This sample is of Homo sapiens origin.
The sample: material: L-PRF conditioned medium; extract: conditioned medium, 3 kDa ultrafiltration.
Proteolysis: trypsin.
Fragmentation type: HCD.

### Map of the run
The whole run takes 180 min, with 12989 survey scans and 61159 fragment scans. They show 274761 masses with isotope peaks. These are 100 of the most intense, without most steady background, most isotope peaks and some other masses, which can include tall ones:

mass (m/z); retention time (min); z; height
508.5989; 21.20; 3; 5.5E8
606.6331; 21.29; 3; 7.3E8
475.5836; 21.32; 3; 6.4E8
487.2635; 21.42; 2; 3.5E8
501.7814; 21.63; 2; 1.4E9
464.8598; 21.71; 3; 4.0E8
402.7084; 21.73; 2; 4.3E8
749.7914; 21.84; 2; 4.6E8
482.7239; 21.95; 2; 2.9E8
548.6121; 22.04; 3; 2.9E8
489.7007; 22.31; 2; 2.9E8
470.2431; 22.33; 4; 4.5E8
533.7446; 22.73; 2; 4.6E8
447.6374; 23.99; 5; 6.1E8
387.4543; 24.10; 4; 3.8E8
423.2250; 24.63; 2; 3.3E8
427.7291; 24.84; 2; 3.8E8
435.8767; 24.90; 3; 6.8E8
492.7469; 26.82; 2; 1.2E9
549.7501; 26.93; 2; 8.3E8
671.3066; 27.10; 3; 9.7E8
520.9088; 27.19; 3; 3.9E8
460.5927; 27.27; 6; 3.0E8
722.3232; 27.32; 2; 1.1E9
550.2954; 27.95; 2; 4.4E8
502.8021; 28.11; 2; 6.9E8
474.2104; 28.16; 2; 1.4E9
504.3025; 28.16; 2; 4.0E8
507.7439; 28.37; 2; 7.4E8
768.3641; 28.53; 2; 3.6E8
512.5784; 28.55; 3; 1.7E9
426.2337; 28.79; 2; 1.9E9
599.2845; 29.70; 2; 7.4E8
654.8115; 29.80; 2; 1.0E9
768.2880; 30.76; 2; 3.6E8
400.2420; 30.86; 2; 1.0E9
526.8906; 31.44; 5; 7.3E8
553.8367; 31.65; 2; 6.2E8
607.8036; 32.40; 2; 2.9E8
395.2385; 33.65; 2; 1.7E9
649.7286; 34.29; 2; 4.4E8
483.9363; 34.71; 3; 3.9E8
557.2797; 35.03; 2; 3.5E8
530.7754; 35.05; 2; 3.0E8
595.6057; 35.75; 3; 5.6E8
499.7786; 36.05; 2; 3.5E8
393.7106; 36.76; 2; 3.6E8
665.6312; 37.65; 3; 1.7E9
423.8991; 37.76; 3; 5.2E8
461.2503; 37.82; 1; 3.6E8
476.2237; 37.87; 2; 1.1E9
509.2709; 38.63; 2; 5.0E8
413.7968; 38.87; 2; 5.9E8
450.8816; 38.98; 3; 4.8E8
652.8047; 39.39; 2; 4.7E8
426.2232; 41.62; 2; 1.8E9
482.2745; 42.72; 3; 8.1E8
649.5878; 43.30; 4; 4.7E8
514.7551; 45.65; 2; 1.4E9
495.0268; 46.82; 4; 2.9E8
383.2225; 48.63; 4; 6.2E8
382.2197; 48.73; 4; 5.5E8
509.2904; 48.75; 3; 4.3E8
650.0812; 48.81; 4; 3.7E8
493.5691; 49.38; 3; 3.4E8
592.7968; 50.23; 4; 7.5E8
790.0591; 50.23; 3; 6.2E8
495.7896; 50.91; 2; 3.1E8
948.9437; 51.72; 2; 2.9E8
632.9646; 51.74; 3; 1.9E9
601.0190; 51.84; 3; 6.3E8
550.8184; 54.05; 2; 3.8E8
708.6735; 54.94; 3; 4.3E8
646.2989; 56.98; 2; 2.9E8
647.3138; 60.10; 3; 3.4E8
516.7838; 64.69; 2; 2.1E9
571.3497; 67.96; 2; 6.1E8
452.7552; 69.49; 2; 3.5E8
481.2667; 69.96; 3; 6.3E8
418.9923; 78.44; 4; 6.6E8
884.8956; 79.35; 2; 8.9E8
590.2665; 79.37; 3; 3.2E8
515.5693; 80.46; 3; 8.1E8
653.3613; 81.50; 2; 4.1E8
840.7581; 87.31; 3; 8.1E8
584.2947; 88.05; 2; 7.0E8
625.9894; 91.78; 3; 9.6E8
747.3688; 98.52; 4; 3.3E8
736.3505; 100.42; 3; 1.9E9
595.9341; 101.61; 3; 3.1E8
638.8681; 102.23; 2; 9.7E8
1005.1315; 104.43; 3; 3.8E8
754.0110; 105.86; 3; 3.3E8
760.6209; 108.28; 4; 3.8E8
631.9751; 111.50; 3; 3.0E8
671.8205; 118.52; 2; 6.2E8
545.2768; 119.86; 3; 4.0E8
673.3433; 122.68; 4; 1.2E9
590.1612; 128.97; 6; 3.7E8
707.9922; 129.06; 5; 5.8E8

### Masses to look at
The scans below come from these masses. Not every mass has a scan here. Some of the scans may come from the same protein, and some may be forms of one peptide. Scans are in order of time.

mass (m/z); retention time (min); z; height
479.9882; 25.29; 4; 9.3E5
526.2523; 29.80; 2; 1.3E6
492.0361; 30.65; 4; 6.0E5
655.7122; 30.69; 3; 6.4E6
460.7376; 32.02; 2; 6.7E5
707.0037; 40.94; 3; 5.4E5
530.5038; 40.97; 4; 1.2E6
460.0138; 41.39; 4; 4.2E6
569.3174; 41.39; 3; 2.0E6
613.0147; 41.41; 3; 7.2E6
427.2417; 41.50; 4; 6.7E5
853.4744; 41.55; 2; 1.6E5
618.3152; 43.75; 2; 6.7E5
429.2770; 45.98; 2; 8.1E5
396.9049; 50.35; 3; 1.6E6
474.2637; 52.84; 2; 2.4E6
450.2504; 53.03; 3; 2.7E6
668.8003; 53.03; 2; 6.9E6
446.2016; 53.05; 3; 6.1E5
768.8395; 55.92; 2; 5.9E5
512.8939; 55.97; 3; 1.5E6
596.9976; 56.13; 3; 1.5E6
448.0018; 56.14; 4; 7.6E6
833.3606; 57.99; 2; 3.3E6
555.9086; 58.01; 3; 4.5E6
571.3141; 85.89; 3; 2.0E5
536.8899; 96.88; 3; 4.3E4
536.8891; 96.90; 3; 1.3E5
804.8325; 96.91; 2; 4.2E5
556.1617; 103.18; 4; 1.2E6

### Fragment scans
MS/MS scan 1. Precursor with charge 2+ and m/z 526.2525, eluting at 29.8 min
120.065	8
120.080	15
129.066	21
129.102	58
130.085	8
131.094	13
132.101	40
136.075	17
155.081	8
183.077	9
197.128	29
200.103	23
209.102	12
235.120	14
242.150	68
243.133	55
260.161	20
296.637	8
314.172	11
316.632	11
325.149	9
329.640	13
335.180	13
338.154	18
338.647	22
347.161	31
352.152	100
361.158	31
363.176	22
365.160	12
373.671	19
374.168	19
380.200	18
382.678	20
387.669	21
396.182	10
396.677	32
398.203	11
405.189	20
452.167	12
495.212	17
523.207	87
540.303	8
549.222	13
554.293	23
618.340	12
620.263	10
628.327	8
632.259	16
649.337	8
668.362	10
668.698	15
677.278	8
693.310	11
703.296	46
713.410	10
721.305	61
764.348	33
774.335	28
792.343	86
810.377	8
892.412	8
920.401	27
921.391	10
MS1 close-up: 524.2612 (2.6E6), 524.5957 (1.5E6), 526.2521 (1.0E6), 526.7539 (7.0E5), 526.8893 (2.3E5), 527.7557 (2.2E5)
Peak identities: 132.101 [y1], 260.161 [y2], 129.066 [b2], 363.176 [b4], 523.207 [b5], 620.263 [b6], 721.305 [b7], 361.158 [b7^2+], 792.343 [b8], 396.677 [b8^2+], 920.401 [b9], 242.150 [y2-H2O], 243.133 [y2-NH3], 314.172 [y3-NH3], 405.189 [y7-NH3^2+], 703.296 [b7-H2O], 352.152 [b7-H2O^2+], 774.335 [b8-H2O], 387.669 [b8-H2O^2+], 335.180 [a4], 495.212 [a5], 693.310 [a7], 764.348 [a8], 892.412 [a9], 155.081 [internal GP], 200.103 [internal AQ], 235.120 [internal PH], 398.203 [internal PTAQ], 452.167 [internal GPHC[+57.0215]]
Top candidate: AGPHC[+57.0215]PTAQL
Reliability: secure
Also possible: none close

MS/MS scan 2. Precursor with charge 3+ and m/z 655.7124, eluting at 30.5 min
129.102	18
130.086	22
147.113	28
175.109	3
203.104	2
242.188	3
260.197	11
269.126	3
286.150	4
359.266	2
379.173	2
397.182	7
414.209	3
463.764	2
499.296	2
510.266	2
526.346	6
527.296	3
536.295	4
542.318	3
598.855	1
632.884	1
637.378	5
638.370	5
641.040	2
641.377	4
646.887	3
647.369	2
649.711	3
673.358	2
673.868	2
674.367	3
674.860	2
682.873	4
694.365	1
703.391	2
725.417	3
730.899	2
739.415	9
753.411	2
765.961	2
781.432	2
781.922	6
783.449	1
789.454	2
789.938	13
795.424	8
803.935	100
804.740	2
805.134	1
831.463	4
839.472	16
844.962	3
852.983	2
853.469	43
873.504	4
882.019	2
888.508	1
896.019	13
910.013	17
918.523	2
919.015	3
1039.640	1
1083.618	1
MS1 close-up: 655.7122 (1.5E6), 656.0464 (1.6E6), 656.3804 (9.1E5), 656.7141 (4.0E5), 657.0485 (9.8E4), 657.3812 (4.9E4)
Peak identities: 147.113 [y1], 260.197 [y2], 359.266 [y3], 646.887 [y11^2+], 882.019 [y15^2+], 203.104 [b2], 673.358 [b6], 463.764 [b8^2+], 682.873 [b12^2+], 739.415 [b13^2+], 803.935 [b14^2+], 853.469 [b15^2+], 910.013 [b16^2+], 129.102 [y1-H2O], 130.086 [y1-NH3], 242.188 [y2-H2O], 638.370 [y11-NH3^2+], 765.961 [y13-NH3^2+], 873.504 [y15-NH3^2+], 673.868 [b12-H2O^2+], 674.367 [b12-NH3^2+], 730.899 [b13-NH3^2+], 795.424 [b14-NH3^2+], 844.962 [b15-NH3^2+], 175.109 [a2], 649.711 [parent-H2O^3+]
Top candidate: TTSQVRPRHITSLEVIK
Reliability: secure
Also possible: none close

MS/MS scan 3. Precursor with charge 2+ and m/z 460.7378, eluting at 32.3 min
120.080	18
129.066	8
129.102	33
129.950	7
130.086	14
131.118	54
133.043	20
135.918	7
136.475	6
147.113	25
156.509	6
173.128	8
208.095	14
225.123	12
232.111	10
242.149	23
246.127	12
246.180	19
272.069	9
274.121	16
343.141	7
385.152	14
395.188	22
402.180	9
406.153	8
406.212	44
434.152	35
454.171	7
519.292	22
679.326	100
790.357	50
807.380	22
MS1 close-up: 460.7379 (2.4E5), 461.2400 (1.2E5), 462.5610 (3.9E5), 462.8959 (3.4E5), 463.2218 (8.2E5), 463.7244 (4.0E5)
Peak identities: 147.113 [y1], 246.180 [y2], 406.212 [y3], 519.292 [y4], 679.326 [y5], 807.380 [y6], 242.149 [b2], 402.180 [b3], 129.102 [y1-H2O], 130.086 [y1-NH3], 790.357 [y6-NH3], 225.123 [b2-NH3], 385.152 [b3-NH3], 246.127 [internal C[+57.0215]L-CO], 274.121 [internal C[+57.0215]L], 434.152 [internal C[+57.0215]LC[+57.0215]], 133.043 [Imm-C(cam)]
Top candidate: LQC[+57.0215]LC[+57.0215]VK
Reliability: secure
Also possible: none close

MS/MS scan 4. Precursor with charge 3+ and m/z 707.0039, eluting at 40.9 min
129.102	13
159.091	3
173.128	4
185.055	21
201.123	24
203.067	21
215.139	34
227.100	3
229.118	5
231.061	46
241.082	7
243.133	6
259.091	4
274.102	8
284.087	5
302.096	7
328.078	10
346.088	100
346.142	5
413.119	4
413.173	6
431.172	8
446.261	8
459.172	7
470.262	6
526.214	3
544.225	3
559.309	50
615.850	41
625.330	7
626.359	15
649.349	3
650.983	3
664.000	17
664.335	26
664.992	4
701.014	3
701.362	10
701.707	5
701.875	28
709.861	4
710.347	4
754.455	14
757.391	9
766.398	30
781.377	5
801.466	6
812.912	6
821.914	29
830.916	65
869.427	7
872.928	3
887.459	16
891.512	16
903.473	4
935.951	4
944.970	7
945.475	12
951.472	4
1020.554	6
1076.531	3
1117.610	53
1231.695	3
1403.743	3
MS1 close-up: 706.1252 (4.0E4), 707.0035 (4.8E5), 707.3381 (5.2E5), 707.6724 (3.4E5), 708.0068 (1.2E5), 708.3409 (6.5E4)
Peak identities: 215.139 [y2], 470.262 [y5], 626.359 [y6], 754.455 [y7], 891.512 [y8], 446.261 [y8^2+], 1020.554 [y9], 1117.610 [y10], 559.309 [y10^2+], 615.850 [y11^2+], 701.875 [y13^2+], 766.398 [y14^2+], 830.916 [y15^2+], 887.459 [y16^2+], 944.970 [y17^2+], 231.061 [b2], 346.088 [b3], 459.172 [b4], 757.391 [y14-H2O^2+], 821.914 [y15-H2O^2+], 328.078 [b3-H2O], 203.067 [a2], 201.123 [internal DI-CO], 229.118 [internal DI], 241.082 [internal EE-H2O], 243.133 [internal IE], 259.091 [internal EE], 284.087 [internal EGD-H2O], 302.096 [internal EGD], 945.475 [y17^2+ iso1]
Top candidate: DDDIEEGDLPEHKRPSAPV
Reliability: secure
Also possible: none close

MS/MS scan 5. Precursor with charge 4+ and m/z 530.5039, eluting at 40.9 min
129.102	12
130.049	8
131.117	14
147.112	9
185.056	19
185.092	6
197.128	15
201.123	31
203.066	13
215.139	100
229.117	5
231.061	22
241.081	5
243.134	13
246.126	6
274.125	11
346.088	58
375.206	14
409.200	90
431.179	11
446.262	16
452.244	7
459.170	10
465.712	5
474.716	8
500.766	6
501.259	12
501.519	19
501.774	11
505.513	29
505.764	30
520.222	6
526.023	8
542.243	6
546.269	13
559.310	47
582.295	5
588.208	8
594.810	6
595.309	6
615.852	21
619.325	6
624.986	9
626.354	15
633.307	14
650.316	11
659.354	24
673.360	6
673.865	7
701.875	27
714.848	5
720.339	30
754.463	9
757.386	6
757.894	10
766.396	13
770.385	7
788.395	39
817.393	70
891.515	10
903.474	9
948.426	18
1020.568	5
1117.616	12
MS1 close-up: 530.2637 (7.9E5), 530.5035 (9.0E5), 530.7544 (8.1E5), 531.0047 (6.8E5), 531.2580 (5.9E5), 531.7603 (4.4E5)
Same neutral mass as scan 4, in a different charge state and at about the same time. Recurring here: scan 4's y8, y8^2+, y9, y10, y10^2+, y11^2+, y13^2+ and y14^2+.
Peak identities: 215.139 [y2], 626.354 [y6], 754.463 [y7], 891.515 [y8], 446.262 [y8^2+], 1020.568 [y9], 1117.616 [y10], 559.310 [y10^2+], 615.852 [y11^2+], 673.360 [y12^2+], 701.875 [y13^2+], 766.396 [y14^2+], 231.061 [b2], 346.088 [b3], 459.170 [b4], 588.208 [b5], 197.128 [y2-H2O], 452.244 [y5-H2O], 501.774 [y9-H2O^2+], 757.386 [y14-H2O^2+], 203.066 [a2], 431.179 [a4], 673.865 [y12^2+ iso1], 757.894 [y14-H2O^2+ iso1]
Top candidate: DDDIEEGDLPEHKRPSAPV
Reliability: secure
Also possible: none close

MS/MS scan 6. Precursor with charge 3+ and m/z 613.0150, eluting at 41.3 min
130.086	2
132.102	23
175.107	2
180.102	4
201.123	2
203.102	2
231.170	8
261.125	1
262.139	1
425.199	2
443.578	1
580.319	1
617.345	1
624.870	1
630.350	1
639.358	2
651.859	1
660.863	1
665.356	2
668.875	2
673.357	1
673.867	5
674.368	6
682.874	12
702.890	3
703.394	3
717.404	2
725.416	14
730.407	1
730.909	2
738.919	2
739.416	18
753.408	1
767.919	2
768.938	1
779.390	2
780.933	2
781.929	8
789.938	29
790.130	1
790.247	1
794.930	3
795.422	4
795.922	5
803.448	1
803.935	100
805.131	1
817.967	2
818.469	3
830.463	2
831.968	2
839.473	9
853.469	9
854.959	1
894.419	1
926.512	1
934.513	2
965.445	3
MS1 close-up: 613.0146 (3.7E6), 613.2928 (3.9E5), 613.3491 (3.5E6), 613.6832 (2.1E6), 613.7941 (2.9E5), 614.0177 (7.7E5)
Compared with scan 2, the neutral mass is about 128.09 Da lighter. The peaks in common include scan 2's b2, b6, b12^2+, b13^2+, b14^2+ and b15^2+. Shifted by that mass, divided by the ion's charge: that scan's y2 to 132.102 (y1 here), y3 to 231.170 (y2 here), y15^2+ to 817.967 (y14^2+ here).
Peak identities: 132.102 [y1], 231.170 [y2], 817.967 [y14^2+], 203.102 [b2], 673.357 [b6], 926.512 [b8], 639.358 [b11^2+], 682.874 [b12^2+], 739.416 [b13^2+], 803.935 [b14^2+], 853.469 [b15^2+], 580.319 [b10-NH3^2+], 630.350 [b11-H2O^2+], 673.867 [b12-H2O^2+], 674.368 [b12-NH3^2+], 730.407 [b13-H2O^2+], 730.909 [b13-NH3^2+], 794.930 [b14-H2O^2+], 795.422 [b14-NH3^2+], 175.107 [a2], 262.139 [a3], 201.123 [internal SL], 795.922 [b14-NH3^2+ iso1], 818.469 [y14^2+ iso1]
Top candidate: TTSQVRPRHITSLEVI
Reliability: secure
Also possible: none close

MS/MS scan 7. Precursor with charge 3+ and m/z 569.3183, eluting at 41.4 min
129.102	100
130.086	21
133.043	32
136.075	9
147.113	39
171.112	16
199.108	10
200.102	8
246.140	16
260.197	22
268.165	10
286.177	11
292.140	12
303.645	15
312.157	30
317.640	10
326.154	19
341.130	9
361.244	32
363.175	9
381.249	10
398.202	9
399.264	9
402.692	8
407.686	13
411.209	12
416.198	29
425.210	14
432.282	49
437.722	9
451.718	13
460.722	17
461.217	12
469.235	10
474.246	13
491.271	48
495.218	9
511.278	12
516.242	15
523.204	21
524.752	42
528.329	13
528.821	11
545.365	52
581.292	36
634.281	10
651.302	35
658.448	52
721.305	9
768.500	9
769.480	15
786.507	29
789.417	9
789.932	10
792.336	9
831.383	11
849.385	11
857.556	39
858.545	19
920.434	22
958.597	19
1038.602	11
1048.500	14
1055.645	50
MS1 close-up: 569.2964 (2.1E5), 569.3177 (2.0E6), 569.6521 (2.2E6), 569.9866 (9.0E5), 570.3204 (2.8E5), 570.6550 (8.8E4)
Peak identities: 147.113 [y1], 260.197 [y2], 361.244 [y3], 432.282 [y4], 545.365 [y5], 658.448 [y6], 786.507 [y7], 857.556 [y8], 958.597 [y9], 1055.645 [y10], 528.329 [y10^2+], 789.417 [y15^2+], 491.271 [b5], 246.140 [b5^2+], 651.302 [b6], 326.154 [b6^2+], 425.210 [b8^2+], 920.434 [b9], 460.722 [b9^2+], 1048.500 [b10], 524.752 [b10^2+], 581.292 [b11^2+], 129.102 [y1-H2O], 130.086 [y1-NH3], 768.500 [y7-H2O], 769.480 [y7-NH3], 1038.602 [y10-NH3], 474.246 [b5-NH3], 634.281 [b6-NH3], 317.640 [b6-NH3^2+], 831.383 [b8-H2O], 416.198 [b8-H2O^2+], 451.718 [b9-H2O^2+], 516.242 [b10-NH3^2+], 171.112 [internal PT-CO], 199.108 [internal PT], 200.102 [internal AQ], 268.165 [internal IAT-H2O], 286.177 [internal IAT], 292.140 [internal GPH], 363.175 [internal AGPH], 398.202 [internal PTAQ], 133.043 [Imm-C(cam)]
Top candidate: KAGPHC[+57.0215]PTAQLIATLK
Reliability: secure
Also possible: none close

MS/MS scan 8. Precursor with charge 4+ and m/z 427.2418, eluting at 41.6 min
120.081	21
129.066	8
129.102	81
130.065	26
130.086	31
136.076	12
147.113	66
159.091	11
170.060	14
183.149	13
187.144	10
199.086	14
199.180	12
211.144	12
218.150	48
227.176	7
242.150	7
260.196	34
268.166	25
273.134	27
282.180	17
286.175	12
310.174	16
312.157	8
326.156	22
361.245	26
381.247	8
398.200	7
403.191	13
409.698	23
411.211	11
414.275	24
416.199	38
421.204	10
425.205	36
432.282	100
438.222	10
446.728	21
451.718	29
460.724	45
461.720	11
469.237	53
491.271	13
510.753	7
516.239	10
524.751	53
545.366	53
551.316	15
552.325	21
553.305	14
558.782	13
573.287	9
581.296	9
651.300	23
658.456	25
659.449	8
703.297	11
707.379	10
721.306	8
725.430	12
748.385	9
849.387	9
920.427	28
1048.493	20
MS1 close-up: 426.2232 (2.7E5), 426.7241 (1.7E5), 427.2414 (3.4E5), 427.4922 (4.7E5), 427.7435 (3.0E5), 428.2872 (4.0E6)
The same neutral mass as scan 7, at another charge and at about the same time. Shared peaks include that scan's b10^2+, b11^2+, y1, y2, y3, y4, y5 and y6.
Peak identities: 147.113 [y1], 260.196 [y2], 361.245 [y3], 432.282 [y4], 545.366 [y5], 658.456 [y6], 491.271 [b5], 651.300 [b6], 326.156 [b6^2+], 849.387 [b8], 425.205 [b8^2+], 920.427 [b9], 460.724 [b9^2+], 1048.493 [b10], 524.751 [b10^2+], 581.296 [b11^2+], 129.102 [y1-H2O], 130.086 [y1-NH3], 414.275 [y4-H2O], 120.081 [b3-H2O^2+], 416.199 [b8-H2O^2+], 451.718 [b9-H2O^2+], 516.239 [b10-NH3^2+], 129.066 [internal AG], 199.180 [internal LI-CO], 227.176 [internal LI], 242.150 [internal QL], 268.166 [internal IAT-H2O], 286.175 [internal IAT], 398.200 [internal PTAQ]
Top candidate: KAGPHC[+57.0215]PTAQLIATLK
Reliability: secure
Also possible: none close

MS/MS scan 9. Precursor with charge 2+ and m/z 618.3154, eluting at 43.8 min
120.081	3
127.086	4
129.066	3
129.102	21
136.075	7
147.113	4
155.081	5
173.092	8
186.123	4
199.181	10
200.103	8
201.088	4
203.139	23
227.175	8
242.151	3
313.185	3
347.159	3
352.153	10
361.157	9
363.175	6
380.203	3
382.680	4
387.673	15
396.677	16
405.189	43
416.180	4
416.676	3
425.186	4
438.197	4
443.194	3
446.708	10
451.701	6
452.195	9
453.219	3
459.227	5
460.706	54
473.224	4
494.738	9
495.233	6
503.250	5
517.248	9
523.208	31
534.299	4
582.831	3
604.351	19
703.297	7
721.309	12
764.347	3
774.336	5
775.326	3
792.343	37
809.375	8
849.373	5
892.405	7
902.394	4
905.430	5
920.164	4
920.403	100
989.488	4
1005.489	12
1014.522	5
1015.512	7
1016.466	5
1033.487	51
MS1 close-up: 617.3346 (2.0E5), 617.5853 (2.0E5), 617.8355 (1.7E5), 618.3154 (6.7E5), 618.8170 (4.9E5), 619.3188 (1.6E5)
Against scan 1, the neutral mass is about 184.13 Da heavier. Shared peaks include that scan's b2, b4, b5, b7, b7^2+, b8, b8^2+ and b9.
Peak identities: 203.139 [y2], 129.066 [b2], 363.175 [b4], 523.208 [b5], 721.309 [b7], 361.157 [b7^2+], 792.343 [b8], 396.677 [b8^2+], 920.403 [b9], 460.706 [b9^2+], 1033.487 [b10], 517.248 [b10^2+], 703.297 [b7-H2O], 352.153 [b7-H2O^2+], 774.336 [b8-H2O], 387.673 [b8-H2O^2+], 902.394 [b9-H2O], 451.701 [b9-H2O^2+], 452.195 [b9-NH3^2+], 1016.466 [b10-NH3], 764.347 [a8], 892.405 [a9], 1005.489 [a10], 127.086 [internal GP-CO], 155.081 [internal GP], 173.092 [internal TA], 199.181 [internal LI-CO], 200.103 [internal AQ], 227.175 [internal LI], 242.151 [internal QL], 313.185 [internal AQL]
Top candidate: AGPHC[+57.0215]PTAQLIA
Reliability: secure
Also possible: none close

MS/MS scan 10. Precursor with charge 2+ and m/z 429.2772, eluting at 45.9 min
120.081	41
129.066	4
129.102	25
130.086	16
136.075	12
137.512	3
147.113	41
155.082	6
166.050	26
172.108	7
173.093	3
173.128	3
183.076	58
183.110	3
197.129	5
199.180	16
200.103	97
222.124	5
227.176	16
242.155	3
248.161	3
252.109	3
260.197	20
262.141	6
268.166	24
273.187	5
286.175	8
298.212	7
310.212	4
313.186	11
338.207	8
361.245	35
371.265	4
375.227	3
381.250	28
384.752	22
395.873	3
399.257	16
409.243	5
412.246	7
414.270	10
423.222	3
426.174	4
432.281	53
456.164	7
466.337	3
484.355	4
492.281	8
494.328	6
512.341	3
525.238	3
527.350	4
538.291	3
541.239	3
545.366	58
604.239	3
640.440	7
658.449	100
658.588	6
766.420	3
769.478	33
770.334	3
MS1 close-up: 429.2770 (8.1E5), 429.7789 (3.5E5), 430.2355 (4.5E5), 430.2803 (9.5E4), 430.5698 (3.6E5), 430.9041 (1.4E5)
Relative to scan 7, the neutral mass is about 848.39 Da lighter. The peaks in common include that scan's y1, y2, y3, y4, y5 and y6. Moved by the same mass: that scan's b10 to 200.103 (b2 here).
Peak identities: 147.113 [y1], 260.197 [y2], 361.245 [y3], 432.281 [y4], 545.366 [y5], 273.187 [y5^2+], 658.449 [y6], 200.103 [b2], 313.186 [b3], 129.102 [y1-H2O], 130.086 [y1-NH3], 414.270 [y4-H2O], 527.350 [y5-H2O], 640.440 [y6-H2O], 769.478 [y7-NH3], 384.752 [y7-H2O^2+], 183.076 [b2-NH3], 409.243 [b4-NH3], 172.108 [a2], 155.082 [internal AT-H2O], 173.093 [internal AT], 199.180 [internal LI-CO], 227.176 [internal LI], 268.166 [internal IAT-H2O], 286.175 [internal IAT], 298.212 [internal LIA], 399.257 [internal LIAT]
Top candidate: AQLIATLK
Reliability: secure
Also possible: none close

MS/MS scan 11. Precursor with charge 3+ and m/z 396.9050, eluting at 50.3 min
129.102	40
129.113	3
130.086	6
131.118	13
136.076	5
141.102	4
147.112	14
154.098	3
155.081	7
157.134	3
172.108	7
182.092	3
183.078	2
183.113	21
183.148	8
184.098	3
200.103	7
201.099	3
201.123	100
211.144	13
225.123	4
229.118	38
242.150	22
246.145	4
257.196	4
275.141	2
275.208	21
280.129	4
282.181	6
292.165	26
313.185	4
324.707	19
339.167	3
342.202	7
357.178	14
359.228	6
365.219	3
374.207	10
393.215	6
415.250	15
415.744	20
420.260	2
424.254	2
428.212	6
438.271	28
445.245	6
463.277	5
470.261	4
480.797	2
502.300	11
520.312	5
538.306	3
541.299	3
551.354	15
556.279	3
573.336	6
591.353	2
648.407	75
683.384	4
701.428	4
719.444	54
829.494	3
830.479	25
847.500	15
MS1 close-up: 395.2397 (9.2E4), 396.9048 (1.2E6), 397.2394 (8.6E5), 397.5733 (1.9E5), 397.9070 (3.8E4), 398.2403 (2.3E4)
Peak identities: 147.112 [y1], 275.208 [y2], 438.271 [y3], 551.354 [y4], 648.407 [y5], 324.707 [y5^2+], 719.444 [y6], 847.500 [y7], 424.254 [y7^2+], 480.797 [y8^2+], 538.306 [y9^2+], 229.118 [b2], 342.202 [b3], 470.261 [b4], 541.299 [b5], 129.102 [y1-H2O], 130.086 [y1-NH3], 257.196 [y2-H2O], 420.260 [y3-H2O], 830.479 [y7-NH3], 415.744 [y7-NH3^2+], 201.123 [a2], 172.108 [internal QA-CO], 183.148 [internal PL-CO], 200.103 [internal QA], 211.144 [internal PL], 242.150 [internal LQ], 282.181 [internal APL], 292.165 [internal YK], 313.185 [internal LQA], 357.178 [internal DLQ], 374.207 [internal PLY], 428.212 [internal DLQA], 445.245 [internal APLY], 502.300 [internal PLYK], 136.076 [Imm-Y]
Top candidate: LDLQAPLYKK
Reliability: secure
Also possible: none close

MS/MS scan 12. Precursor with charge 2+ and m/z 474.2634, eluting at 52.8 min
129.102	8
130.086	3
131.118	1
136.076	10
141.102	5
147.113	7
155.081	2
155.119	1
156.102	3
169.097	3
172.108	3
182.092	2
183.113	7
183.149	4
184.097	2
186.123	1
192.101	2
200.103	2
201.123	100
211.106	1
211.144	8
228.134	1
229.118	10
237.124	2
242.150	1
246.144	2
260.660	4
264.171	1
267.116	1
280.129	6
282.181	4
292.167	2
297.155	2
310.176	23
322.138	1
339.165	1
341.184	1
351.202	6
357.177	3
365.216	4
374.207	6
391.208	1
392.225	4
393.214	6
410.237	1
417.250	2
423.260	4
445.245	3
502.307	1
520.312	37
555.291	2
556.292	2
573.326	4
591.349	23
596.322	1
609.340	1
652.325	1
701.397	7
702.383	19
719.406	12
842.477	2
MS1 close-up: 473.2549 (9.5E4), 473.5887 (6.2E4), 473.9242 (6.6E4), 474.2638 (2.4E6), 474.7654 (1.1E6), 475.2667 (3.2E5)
Peak identities: 147.113 [y1], 310.176 [y2], 423.260 [y3], 520.312 [y4], 260.660 [y4^2+], 591.349 [y5], 719.406 [y6], 229.118 [b2], 357.177 [b3], 129.102 [y1-H2O], 130.086 [y1-NH3], 292.167 [y2-H2O], 702.383 [y6-NH3], 211.106 [b2-H2O], 339.165 [b3-H2O], 201.123 [a2], 141.102 [internal AP-CO], 169.097 [internal AP], 172.108 [internal QA-CO], 183.149 [internal PL-CO], 200.103 [internal QA], 211.144 [internal PL], 242.150 [internal LQ], 282.181 [internal APL], 297.155 [internal QAP], 374.207 [internal PLY], 410.237 [internal LQAP], 445.245 [internal APLY], 136.076 [Imm-Y]
Top candidate: DLQAPLYK
Reliability: secure
Also possible: none close

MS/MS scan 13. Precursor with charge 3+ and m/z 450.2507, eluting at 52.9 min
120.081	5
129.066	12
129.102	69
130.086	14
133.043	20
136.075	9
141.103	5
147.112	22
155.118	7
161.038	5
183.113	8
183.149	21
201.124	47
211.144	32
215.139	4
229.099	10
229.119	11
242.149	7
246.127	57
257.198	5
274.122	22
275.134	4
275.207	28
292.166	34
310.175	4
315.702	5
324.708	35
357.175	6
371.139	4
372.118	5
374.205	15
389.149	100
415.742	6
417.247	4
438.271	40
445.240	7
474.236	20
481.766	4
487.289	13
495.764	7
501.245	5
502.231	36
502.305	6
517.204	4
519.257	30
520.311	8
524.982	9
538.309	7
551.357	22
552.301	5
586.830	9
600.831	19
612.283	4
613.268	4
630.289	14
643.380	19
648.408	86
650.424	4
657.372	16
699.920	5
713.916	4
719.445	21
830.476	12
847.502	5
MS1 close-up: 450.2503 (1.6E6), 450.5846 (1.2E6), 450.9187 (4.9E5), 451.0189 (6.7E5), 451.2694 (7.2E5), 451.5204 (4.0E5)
Relative to scan 11, the neutral mass is about 160.04 Da heavier. Recurring here: that scan's y2, y3, y4, y5, y5^2+, y6, y7 and y9^2+. Shifted by that mass: that scan's b2 to 389.149 (b3 here), b3 to 502.231 (b4 here), b4 to 630.289 (b5 here).
Peak identities: 147.112 [y1], 275.207 [y2], 438.271 [y3], 551.357 [y4], 648.408 [y5], 324.708 [y5^2+], 719.445 [y6], 847.502 [y7], 538.309 [y9^2+], 274.122 [b2], 389.149 [b3], 502.231 [b4], 630.289 [b5], 129.102 [y1-H2O], 130.086 [y1-NH3], 257.198 [y2-H2O], 830.476 [y7-NH3], 415.742 [y7-NH3^2+], 371.139 [b3-H2O], 612.283 [b5-H2O], 613.268 [b5-NH3], 133.043 [a1], 246.127 [a2], 474.236 [a4], 183.149 [internal PL-CO], 201.124 [internal LD-CO], 211.144 [internal PL], 229.119 [internal LD], 242.149 [internal LQ], 292.166 [internal YK], 357.175 [internal DLQ], 374.205 [internal PLY], 502.305 [internal PLYK], 136.075 [Imm-Y]
Top candidate: C[+57.0215]LDLQAPLYKK
Reliability: secure
Also possible: none close

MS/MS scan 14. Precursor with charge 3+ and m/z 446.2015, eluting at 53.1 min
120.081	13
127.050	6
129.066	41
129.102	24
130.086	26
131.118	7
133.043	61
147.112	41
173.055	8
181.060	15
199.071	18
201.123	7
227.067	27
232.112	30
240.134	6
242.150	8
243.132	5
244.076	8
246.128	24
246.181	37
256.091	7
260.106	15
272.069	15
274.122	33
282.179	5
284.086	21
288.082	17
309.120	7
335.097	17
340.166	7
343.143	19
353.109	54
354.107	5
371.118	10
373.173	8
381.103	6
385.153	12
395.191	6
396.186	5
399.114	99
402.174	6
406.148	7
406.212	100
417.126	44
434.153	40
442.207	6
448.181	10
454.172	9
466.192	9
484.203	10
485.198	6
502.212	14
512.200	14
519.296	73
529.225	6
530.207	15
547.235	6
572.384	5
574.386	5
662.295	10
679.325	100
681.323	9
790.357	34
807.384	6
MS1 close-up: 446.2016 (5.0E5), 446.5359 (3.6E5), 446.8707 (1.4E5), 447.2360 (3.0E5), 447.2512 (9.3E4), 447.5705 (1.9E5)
Relative to scan 3, this peptide measures about 416.12 Da heavier. Recurring here: that scan's y1, y2, y3, y4, y5 and y6.
Peak identities: 147.112 [y1], 246.181 [y2], 406.212 [y3], 519.296 [y4], 679.325 [y5], 340.166 [y5^2+], 807.384 [y6], 417.126 [b4], 530.207 [b5], 129.102 [y1-H2O], 130.086 [y1-NH3], 662.295 [y5-NH3], 790.357 [y6-NH3], 227.067 [b2-H2O], 284.086 [b3-H2O], 399.114 [b4-H2O], 512.200 [b5-H2O], 502.212 [a5], 173.055 [internal DG], 232.112 [internal C[+57.0215]V-CO], 242.150 [internal LQ], 246.128 [internal C[+57.0215]L-CO], 260.106 [internal C[+57.0215]V], 274.122 [internal C[+57.0215]L], 288.082 [internal DGD], 434.153 [internal C[+57.0215]LC[+57.0215]], 133.043 [Imm-C(cam)]
Top candidate: EDGDLQC[+57.0215]LC[+57.0215]VK
Reliability: secure
Also possible: none close

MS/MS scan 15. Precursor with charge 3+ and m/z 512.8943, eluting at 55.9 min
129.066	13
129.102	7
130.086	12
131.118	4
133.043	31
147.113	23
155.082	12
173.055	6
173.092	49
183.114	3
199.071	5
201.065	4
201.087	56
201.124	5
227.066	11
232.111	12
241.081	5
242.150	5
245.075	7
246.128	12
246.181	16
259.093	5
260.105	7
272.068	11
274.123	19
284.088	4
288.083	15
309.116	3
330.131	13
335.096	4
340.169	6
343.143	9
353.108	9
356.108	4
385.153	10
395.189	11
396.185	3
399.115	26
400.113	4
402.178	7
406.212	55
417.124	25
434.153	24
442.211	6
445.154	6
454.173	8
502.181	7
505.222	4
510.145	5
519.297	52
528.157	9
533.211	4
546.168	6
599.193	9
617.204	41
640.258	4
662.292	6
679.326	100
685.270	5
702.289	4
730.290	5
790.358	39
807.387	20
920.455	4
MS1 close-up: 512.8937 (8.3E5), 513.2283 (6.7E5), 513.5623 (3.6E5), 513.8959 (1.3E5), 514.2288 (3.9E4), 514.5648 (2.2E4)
Compared with scan 14, the neutral mass is about 200.08 Da heavier. Shared peaks include scan 14's y1, y2, y3, y4, y5, y5^2+ and y6. Shifted by that mass: scan 14's b4 to 617.204 (b6 here), b5 to 730.290 (b7 here).
Peak identities: 147.113 [y1], 246.181 [y2], 406.212 [y3], 519.297 [y4], 679.326 [y5], 340.169 [y5^2+], 807.387 [y6], 920.455 [y7], 201.087 [b2], 330.131 [b3], 445.154 [b4], 502.181 [b5], 617.204 [b6], 730.290 [b7], 129.102 [y1-H2O], 130.086 [y1-NH3], 662.292 [y5-NH3], 790.358 [y6-NH3], 599.193 [b6-H2O], 173.092 [a2], 173.055 [internal DG], 227.066 [internal ED-H2O], 232.111 [internal C[+57.0215]V-CO], 241.081 [internal EE-H2O], 242.150 [internal LQ], 245.075 [internal ED], 246.128 [internal C[+57.0215]L-CO], 259.093 [internal EE], 260.105 [internal C[+57.0215]V], 274.123 [internal C[+57.0215]L], 288.083 [internal DGD], 402.178 [internal LQC[+57.0215]], 417.124 [internal EDGD], 434.153 [internal C[+57.0215]LC[+57.0215]], 133.043 [Imm-C(cam)]
Top candidate: AEEDGDLQC[+57.0215]LC[+57.0215]VK
Reliability: secure
Also possible: none close

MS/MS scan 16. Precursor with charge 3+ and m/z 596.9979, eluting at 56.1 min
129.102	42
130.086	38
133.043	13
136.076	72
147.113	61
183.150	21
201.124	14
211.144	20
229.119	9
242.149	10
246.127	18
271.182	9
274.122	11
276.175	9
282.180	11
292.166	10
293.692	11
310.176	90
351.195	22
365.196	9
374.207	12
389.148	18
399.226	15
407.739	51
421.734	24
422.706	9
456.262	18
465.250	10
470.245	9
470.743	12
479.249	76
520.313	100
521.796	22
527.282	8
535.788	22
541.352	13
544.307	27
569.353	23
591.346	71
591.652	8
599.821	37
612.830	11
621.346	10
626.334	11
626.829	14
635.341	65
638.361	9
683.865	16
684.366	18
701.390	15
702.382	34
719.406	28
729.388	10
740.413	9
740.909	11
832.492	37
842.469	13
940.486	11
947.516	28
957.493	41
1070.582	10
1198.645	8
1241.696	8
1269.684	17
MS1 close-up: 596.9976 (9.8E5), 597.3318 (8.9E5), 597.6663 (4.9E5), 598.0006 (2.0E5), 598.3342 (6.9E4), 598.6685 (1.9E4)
Compared with scan 12, this peptide measures about 841.46 Da heavier. The peaks in common include scan 12's y1, y2, y4, y5 and y6. Moved by the same mass: scan 12's b2 to 1070.582 (b9 here), b3 to 1198.645 (b10 here).
Peak identities: 147.113 [y1], 310.176 [y2], 520.313 [y4], 591.346 [y5], 719.406 [y6], 832.492 [y7], 947.516 [y8], 456.262 [b4], 569.353 [b5], 729.388 [b6], 365.196 [b6^2+], 842.469 [b7], 421.734 [b7^2+], 957.493 [b8], 479.249 [b8^2+], 1070.582 [b9], 535.788 [b9^2+], 1198.645 [b10], 599.821 [b10^2+], 1269.684 [b11], 635.341 [b11^2+], 683.865 [b12^2+], 740.413 [b13^2+], 129.102 [y1-H2O], 130.086 [y1-NH3], 292.166 [y2-H2O], 702.382 [y6-NH3], 465.250 [y8-H2O^2+], 521.796 [y9-H2O^2+], 276.175 [b5-H2O^2+], 470.245 [b8-H2O^2+], 470.743 [b8-NH3^2+], 527.282 [b9-NH3^2+], 626.334 [b11-H2O^2+], 626.829 [b11-NH3^2+], 541.352 [a5], 701.390 [a6], 183.150 [internal PL-CO], 201.124 [internal LD-CO], 211.144 [internal PL], 229.119 [internal LD], 242.149 [internal LQ], 246.127 [internal IC[+57.0215]-CO], 274.122 [internal IC[+57.0215]], 282.180 [internal APL], 374.207 [internal PLY], 389.148 [internal C[+57.0215]LD], 133.043 [Imm-C(cam)], 136.076 [Imm-Y], 684.366 [b12^2+ iso1], 740.909 [b13^2+ iso1]
Top candidate: NGRKIC[+57.0215]LDLQAPLYK
Reliability: secure
Also possible: none close

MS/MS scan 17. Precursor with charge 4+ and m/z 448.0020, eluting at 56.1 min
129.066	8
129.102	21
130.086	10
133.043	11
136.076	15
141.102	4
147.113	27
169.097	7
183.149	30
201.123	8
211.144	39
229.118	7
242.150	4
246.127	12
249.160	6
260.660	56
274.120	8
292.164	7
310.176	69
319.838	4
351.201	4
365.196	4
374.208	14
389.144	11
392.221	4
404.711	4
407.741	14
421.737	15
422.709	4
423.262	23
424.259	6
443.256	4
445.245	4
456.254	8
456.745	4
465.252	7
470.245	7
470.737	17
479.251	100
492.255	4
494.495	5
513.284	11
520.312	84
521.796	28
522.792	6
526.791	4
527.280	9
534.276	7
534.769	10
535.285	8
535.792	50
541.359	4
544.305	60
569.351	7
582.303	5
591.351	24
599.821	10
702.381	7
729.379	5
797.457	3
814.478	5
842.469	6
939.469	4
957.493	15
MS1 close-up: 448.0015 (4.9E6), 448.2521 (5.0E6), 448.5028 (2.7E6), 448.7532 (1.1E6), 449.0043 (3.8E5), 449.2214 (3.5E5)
The same neutral mass as scan 16, in a different charge state and at about the same time. Recurring here: scan 16's b8, b8^2+, b9^2+, b10^2+, y1, y2, y4 and y5.
Peak identities: 147.113 [y1], 310.176 [y2], 423.262 [y3], 520.312 [y4], 260.660 [y4^2+], 591.351 [y5], 569.351 [b5], 729.379 [b6], 365.196 [b6^2+], 842.469 [b7], 421.737 [b7^2+], 957.493 [b8], 479.251 [b8^2+], 319.838 [b8^3+], 535.792 [b9^2+], 599.821 [b10^2+], 129.102 [y1-H2O], 130.086 [y1-NH3], 292.164 [y2-H2O], 702.381 [y6-NH3], 521.796 [y9-H2O^2+], 470.245 [b8-H2O^2+], 470.737 [b8-NH3^2+], 526.791 [b9-H2O^2+], 527.280 [b9-NH3^2+], 541.359 [a5], 814.478 [a7], 141.102 [internal AP-CO], 169.097 [internal AP], 183.149 [internal PL-CO], 201.123 [internal LD-CO], 211.144 [internal PL], 229.118 [internal LD], 242.150 [internal LQ], 246.127 [internal IC[+57.0215]-CO], 274.120 [internal IC[+57.0215]], 374.208 [internal PLY], 445.245 [internal APLY], 133.043 [Imm-C(cam)], 136.076 [Imm-Y]
Top candidate: NGRKIC[+57.0215]LDLQAPLYK
Reliability: secure
Also possible: none close

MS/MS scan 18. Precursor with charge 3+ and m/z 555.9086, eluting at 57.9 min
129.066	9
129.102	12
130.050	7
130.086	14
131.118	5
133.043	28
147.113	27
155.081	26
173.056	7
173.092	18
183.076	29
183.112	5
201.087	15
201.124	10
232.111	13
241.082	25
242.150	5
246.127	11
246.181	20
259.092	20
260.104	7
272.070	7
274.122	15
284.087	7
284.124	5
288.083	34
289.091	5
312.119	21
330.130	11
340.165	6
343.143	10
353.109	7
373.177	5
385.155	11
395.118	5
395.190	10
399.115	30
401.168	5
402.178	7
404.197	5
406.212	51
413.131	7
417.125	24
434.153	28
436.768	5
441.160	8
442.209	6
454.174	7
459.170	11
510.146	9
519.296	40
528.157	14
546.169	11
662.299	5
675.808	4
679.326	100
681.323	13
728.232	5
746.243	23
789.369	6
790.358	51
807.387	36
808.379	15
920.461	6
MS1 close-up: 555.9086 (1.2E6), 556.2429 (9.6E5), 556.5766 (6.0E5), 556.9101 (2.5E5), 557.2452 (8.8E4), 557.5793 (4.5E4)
Compared with scan 15, the neutral mass is about 129.04 Da heavier. The peaks in common include that scan's y1, y2, y3, y4, y5, y5^2+, y6 and y7. Shifted by that mass: that scan's b2 to 330.130 (b3 here), b3 to 459.170 (b4 here), b6 to 746.243 (b7 here).
Peak identities: 147.113 [y1], 246.181 [y2], 406.212 [y3], 519.296 [y4], 679.326 [y5], 340.165 [y5^2+], 807.387 [y6], 404.197 [y6^2+], 920.461 [y7], 201.087 [b2], 330.130 [b3], 459.170 [b4], 746.243 [b7], 129.102 [y1-H2O], 130.086 [y1-NH3], 662.299 [y5-NH3], 790.358 [y6-NH3], 183.076 [b2-H2O], 312.119 [b3-H2O], 441.160 [b4-H2O], 728.232 [b7-H2O], 173.092 [a2], 173.056 [internal DG], 232.111 [internal C[+57.0215]V-CO], 241.082 [internal EE-H2O], 242.150 [internal LQ], 246.127 [internal C[+57.0215]L-CO], 259.092 [internal EE], 260.104 [internal C[+57.0215]V], 274.122 [internal C[+57.0215]L], 288.083 [internal DGD], 401.168 [internal DGDL], 402.178 [internal LQC[+57.0215]], 417.125 [internal EDGD], 434.153 [internal C[+57.0215]LC[+57.0215]], 133.043 [Imm-C(cam)]
Top candidate: EAEEDGDLQC[+57.0215]LC[+57.0215]VK
Reliability: secure
Also possible: none close

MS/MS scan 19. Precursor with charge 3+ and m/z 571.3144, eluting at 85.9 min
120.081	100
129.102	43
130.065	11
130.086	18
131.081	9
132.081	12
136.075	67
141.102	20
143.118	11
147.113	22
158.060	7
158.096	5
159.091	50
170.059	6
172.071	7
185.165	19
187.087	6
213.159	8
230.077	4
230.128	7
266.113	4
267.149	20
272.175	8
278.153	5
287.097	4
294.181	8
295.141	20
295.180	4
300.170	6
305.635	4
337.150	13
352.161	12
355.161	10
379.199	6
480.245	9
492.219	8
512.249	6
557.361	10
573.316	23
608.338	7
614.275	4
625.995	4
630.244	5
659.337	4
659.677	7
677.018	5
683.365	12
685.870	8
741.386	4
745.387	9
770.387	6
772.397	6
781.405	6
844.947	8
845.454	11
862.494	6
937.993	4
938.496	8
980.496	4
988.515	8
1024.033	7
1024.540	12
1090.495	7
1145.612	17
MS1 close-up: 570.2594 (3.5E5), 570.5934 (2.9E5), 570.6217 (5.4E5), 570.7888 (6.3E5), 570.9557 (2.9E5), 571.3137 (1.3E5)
Peak identities: 147.113 [y1], 131.081 [y3^2+], 862.494 [y8], 1145.612 [y10], 573.316 [y10^2+], 685.870 [y13^2+], 213.159 [b2], 129.102 [y1-H2O], 130.086 [y1-NH3], 845.454 [y8-NH3], 741.386 [y14-H2O^2+], 185.165 [a2], 355.161 [internal EGPA], 120.081 [Imm-F], 159.091 [Imm-W]
Top candidate: VLEGPAPWGFRLQGGK
Reliability: favoured
Also possible: none close

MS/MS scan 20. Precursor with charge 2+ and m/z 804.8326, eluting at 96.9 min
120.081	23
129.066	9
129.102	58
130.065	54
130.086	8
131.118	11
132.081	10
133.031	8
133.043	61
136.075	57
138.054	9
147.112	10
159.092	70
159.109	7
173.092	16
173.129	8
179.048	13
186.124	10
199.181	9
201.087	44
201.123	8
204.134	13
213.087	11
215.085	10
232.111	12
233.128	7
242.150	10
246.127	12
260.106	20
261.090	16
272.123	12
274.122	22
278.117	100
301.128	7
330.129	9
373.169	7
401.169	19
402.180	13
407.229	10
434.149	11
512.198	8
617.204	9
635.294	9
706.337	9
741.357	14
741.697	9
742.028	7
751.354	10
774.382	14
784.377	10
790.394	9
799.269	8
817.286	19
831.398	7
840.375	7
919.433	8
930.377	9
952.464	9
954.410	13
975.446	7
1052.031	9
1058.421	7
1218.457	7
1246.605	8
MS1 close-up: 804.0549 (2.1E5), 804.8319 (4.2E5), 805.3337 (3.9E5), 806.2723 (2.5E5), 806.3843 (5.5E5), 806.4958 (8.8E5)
Peak identities: 278.117 [y2], 201.087 [b2], 272.123 [b3], 401.169 [b4], 817.286 [b8], 930.377 [b9], 1058.421 [b10], 1218.457 [b11], 260.106 [y2-H2O], 512.198 [b5-H2O], 799.269 [b8-H2O], 173.092 [a2], 373.169 [a4], 330.129 [internal EAE], 402.180 [internal LQC[+57.0215]], 133.043 [Imm-C(cam)]
Top candidate: AEAEEDGDLQC[+57.0215]LC[+57.0215]V
Reliability: secure
Also possible: none close

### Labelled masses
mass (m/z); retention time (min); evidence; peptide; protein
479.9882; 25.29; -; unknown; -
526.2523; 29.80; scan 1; AGPHC[+57.0215]PTAQL; PF4 (or a close relative)
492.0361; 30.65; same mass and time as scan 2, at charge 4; TTSQVRPRHITSLEVIK; PF4 (or a close relative)
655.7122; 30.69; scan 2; TTSQVRPRHITSLEVIK; PF4 (or a close relative)
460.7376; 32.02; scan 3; LQC[+57.0215]LC[+57.0215]VK; PF4 (or a close relative)
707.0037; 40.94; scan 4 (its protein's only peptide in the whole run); DDDIEEGDLPEHKRPSAPV; MESD (rests on one peptide)
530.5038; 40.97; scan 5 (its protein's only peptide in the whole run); DDDIEEGDLPEHKRPSAPV; MESD (rests on one peptide)
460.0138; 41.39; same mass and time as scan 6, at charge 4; TTSQVRPRHITSLEVI; PF4 (or a close relative)
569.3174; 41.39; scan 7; KAGPHC[+57.0215]PTAQLIATLK; PF4 (or a close relative)
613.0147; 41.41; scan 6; TTSQVRPRHITSLEVI; PF4 (or a close relative)
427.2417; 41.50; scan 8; KAGPHC[+57.0215]PTAQLIATLK; PF4 (or a close relative)
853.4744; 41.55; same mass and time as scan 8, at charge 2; KAGPHC[+57.0215]PTAQLIATLK; PF4 (or a close relative)
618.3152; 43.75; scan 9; AGPHC[+57.0215]PTAQLIA; PF4 (or a close relative)
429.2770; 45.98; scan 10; AQLIATLK; PF4 (or a close relative)
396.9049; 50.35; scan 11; LDLQAPLYKK; PF4
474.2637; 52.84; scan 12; DLQAPLYK; PF4
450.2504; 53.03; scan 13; C[+57.0215]LDLQAPLYKK; PF4
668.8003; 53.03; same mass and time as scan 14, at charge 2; EDGDLQC[+57.0215]LC[+57.0215]VK; PF4 (or a close relative)
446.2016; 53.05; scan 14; EDGDLQC[+57.0215]LC[+57.0215]VK; PF4 (or a close relative)
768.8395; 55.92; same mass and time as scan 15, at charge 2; AEEDGDLQC[+57.0215]LC[+57.0215]VK; PF4 (or a close relative)
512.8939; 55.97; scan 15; AEEDGDLQC[+57.0215]LC[+57.0215]VK; PF4 (or a close relative)
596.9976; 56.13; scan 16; NGRKIC[+57.0215]LDLQAPLYK; PF4
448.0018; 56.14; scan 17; NGRKIC[+57.0215]LDLQAPLYK; PF4
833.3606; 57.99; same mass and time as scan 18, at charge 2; EAEEDGDLQC[+57.0215]LC[+57.0215]VK; PF4 (or a close relative)
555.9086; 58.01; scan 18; EAEEDGDLQC[+57.0215]LC[+57.0215]VK; PF4 (or a close relative)
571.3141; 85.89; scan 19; VLEGPAPWGFRLQGGK (uncertain); PDLIM7, if the peptide is right
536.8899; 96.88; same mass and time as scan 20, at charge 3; AEAEEDGDLQC[+57.0215]LC[+57.0215]V; PF4 (or a close relative)
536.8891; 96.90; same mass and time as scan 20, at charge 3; AEAEEDGDLQC[+57.0215]LC[+57.0215]V; PF4 (or a close relative)
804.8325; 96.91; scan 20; AEAEEDGDLQC[+57.0215]LC[+57.0215]V; PF4 (or a close relative)
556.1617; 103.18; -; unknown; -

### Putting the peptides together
- Scans 1, 2, 3, 6, 7, 8, 9, 10, 11, 12, 13, 14, 15, 16, 17, 18 and 20: 15 peptides of Platelet factor 4 (PF4, P02776). These scans cover residues 31-93 of its 101 residues. 11 of the peptides could also come from a close relative.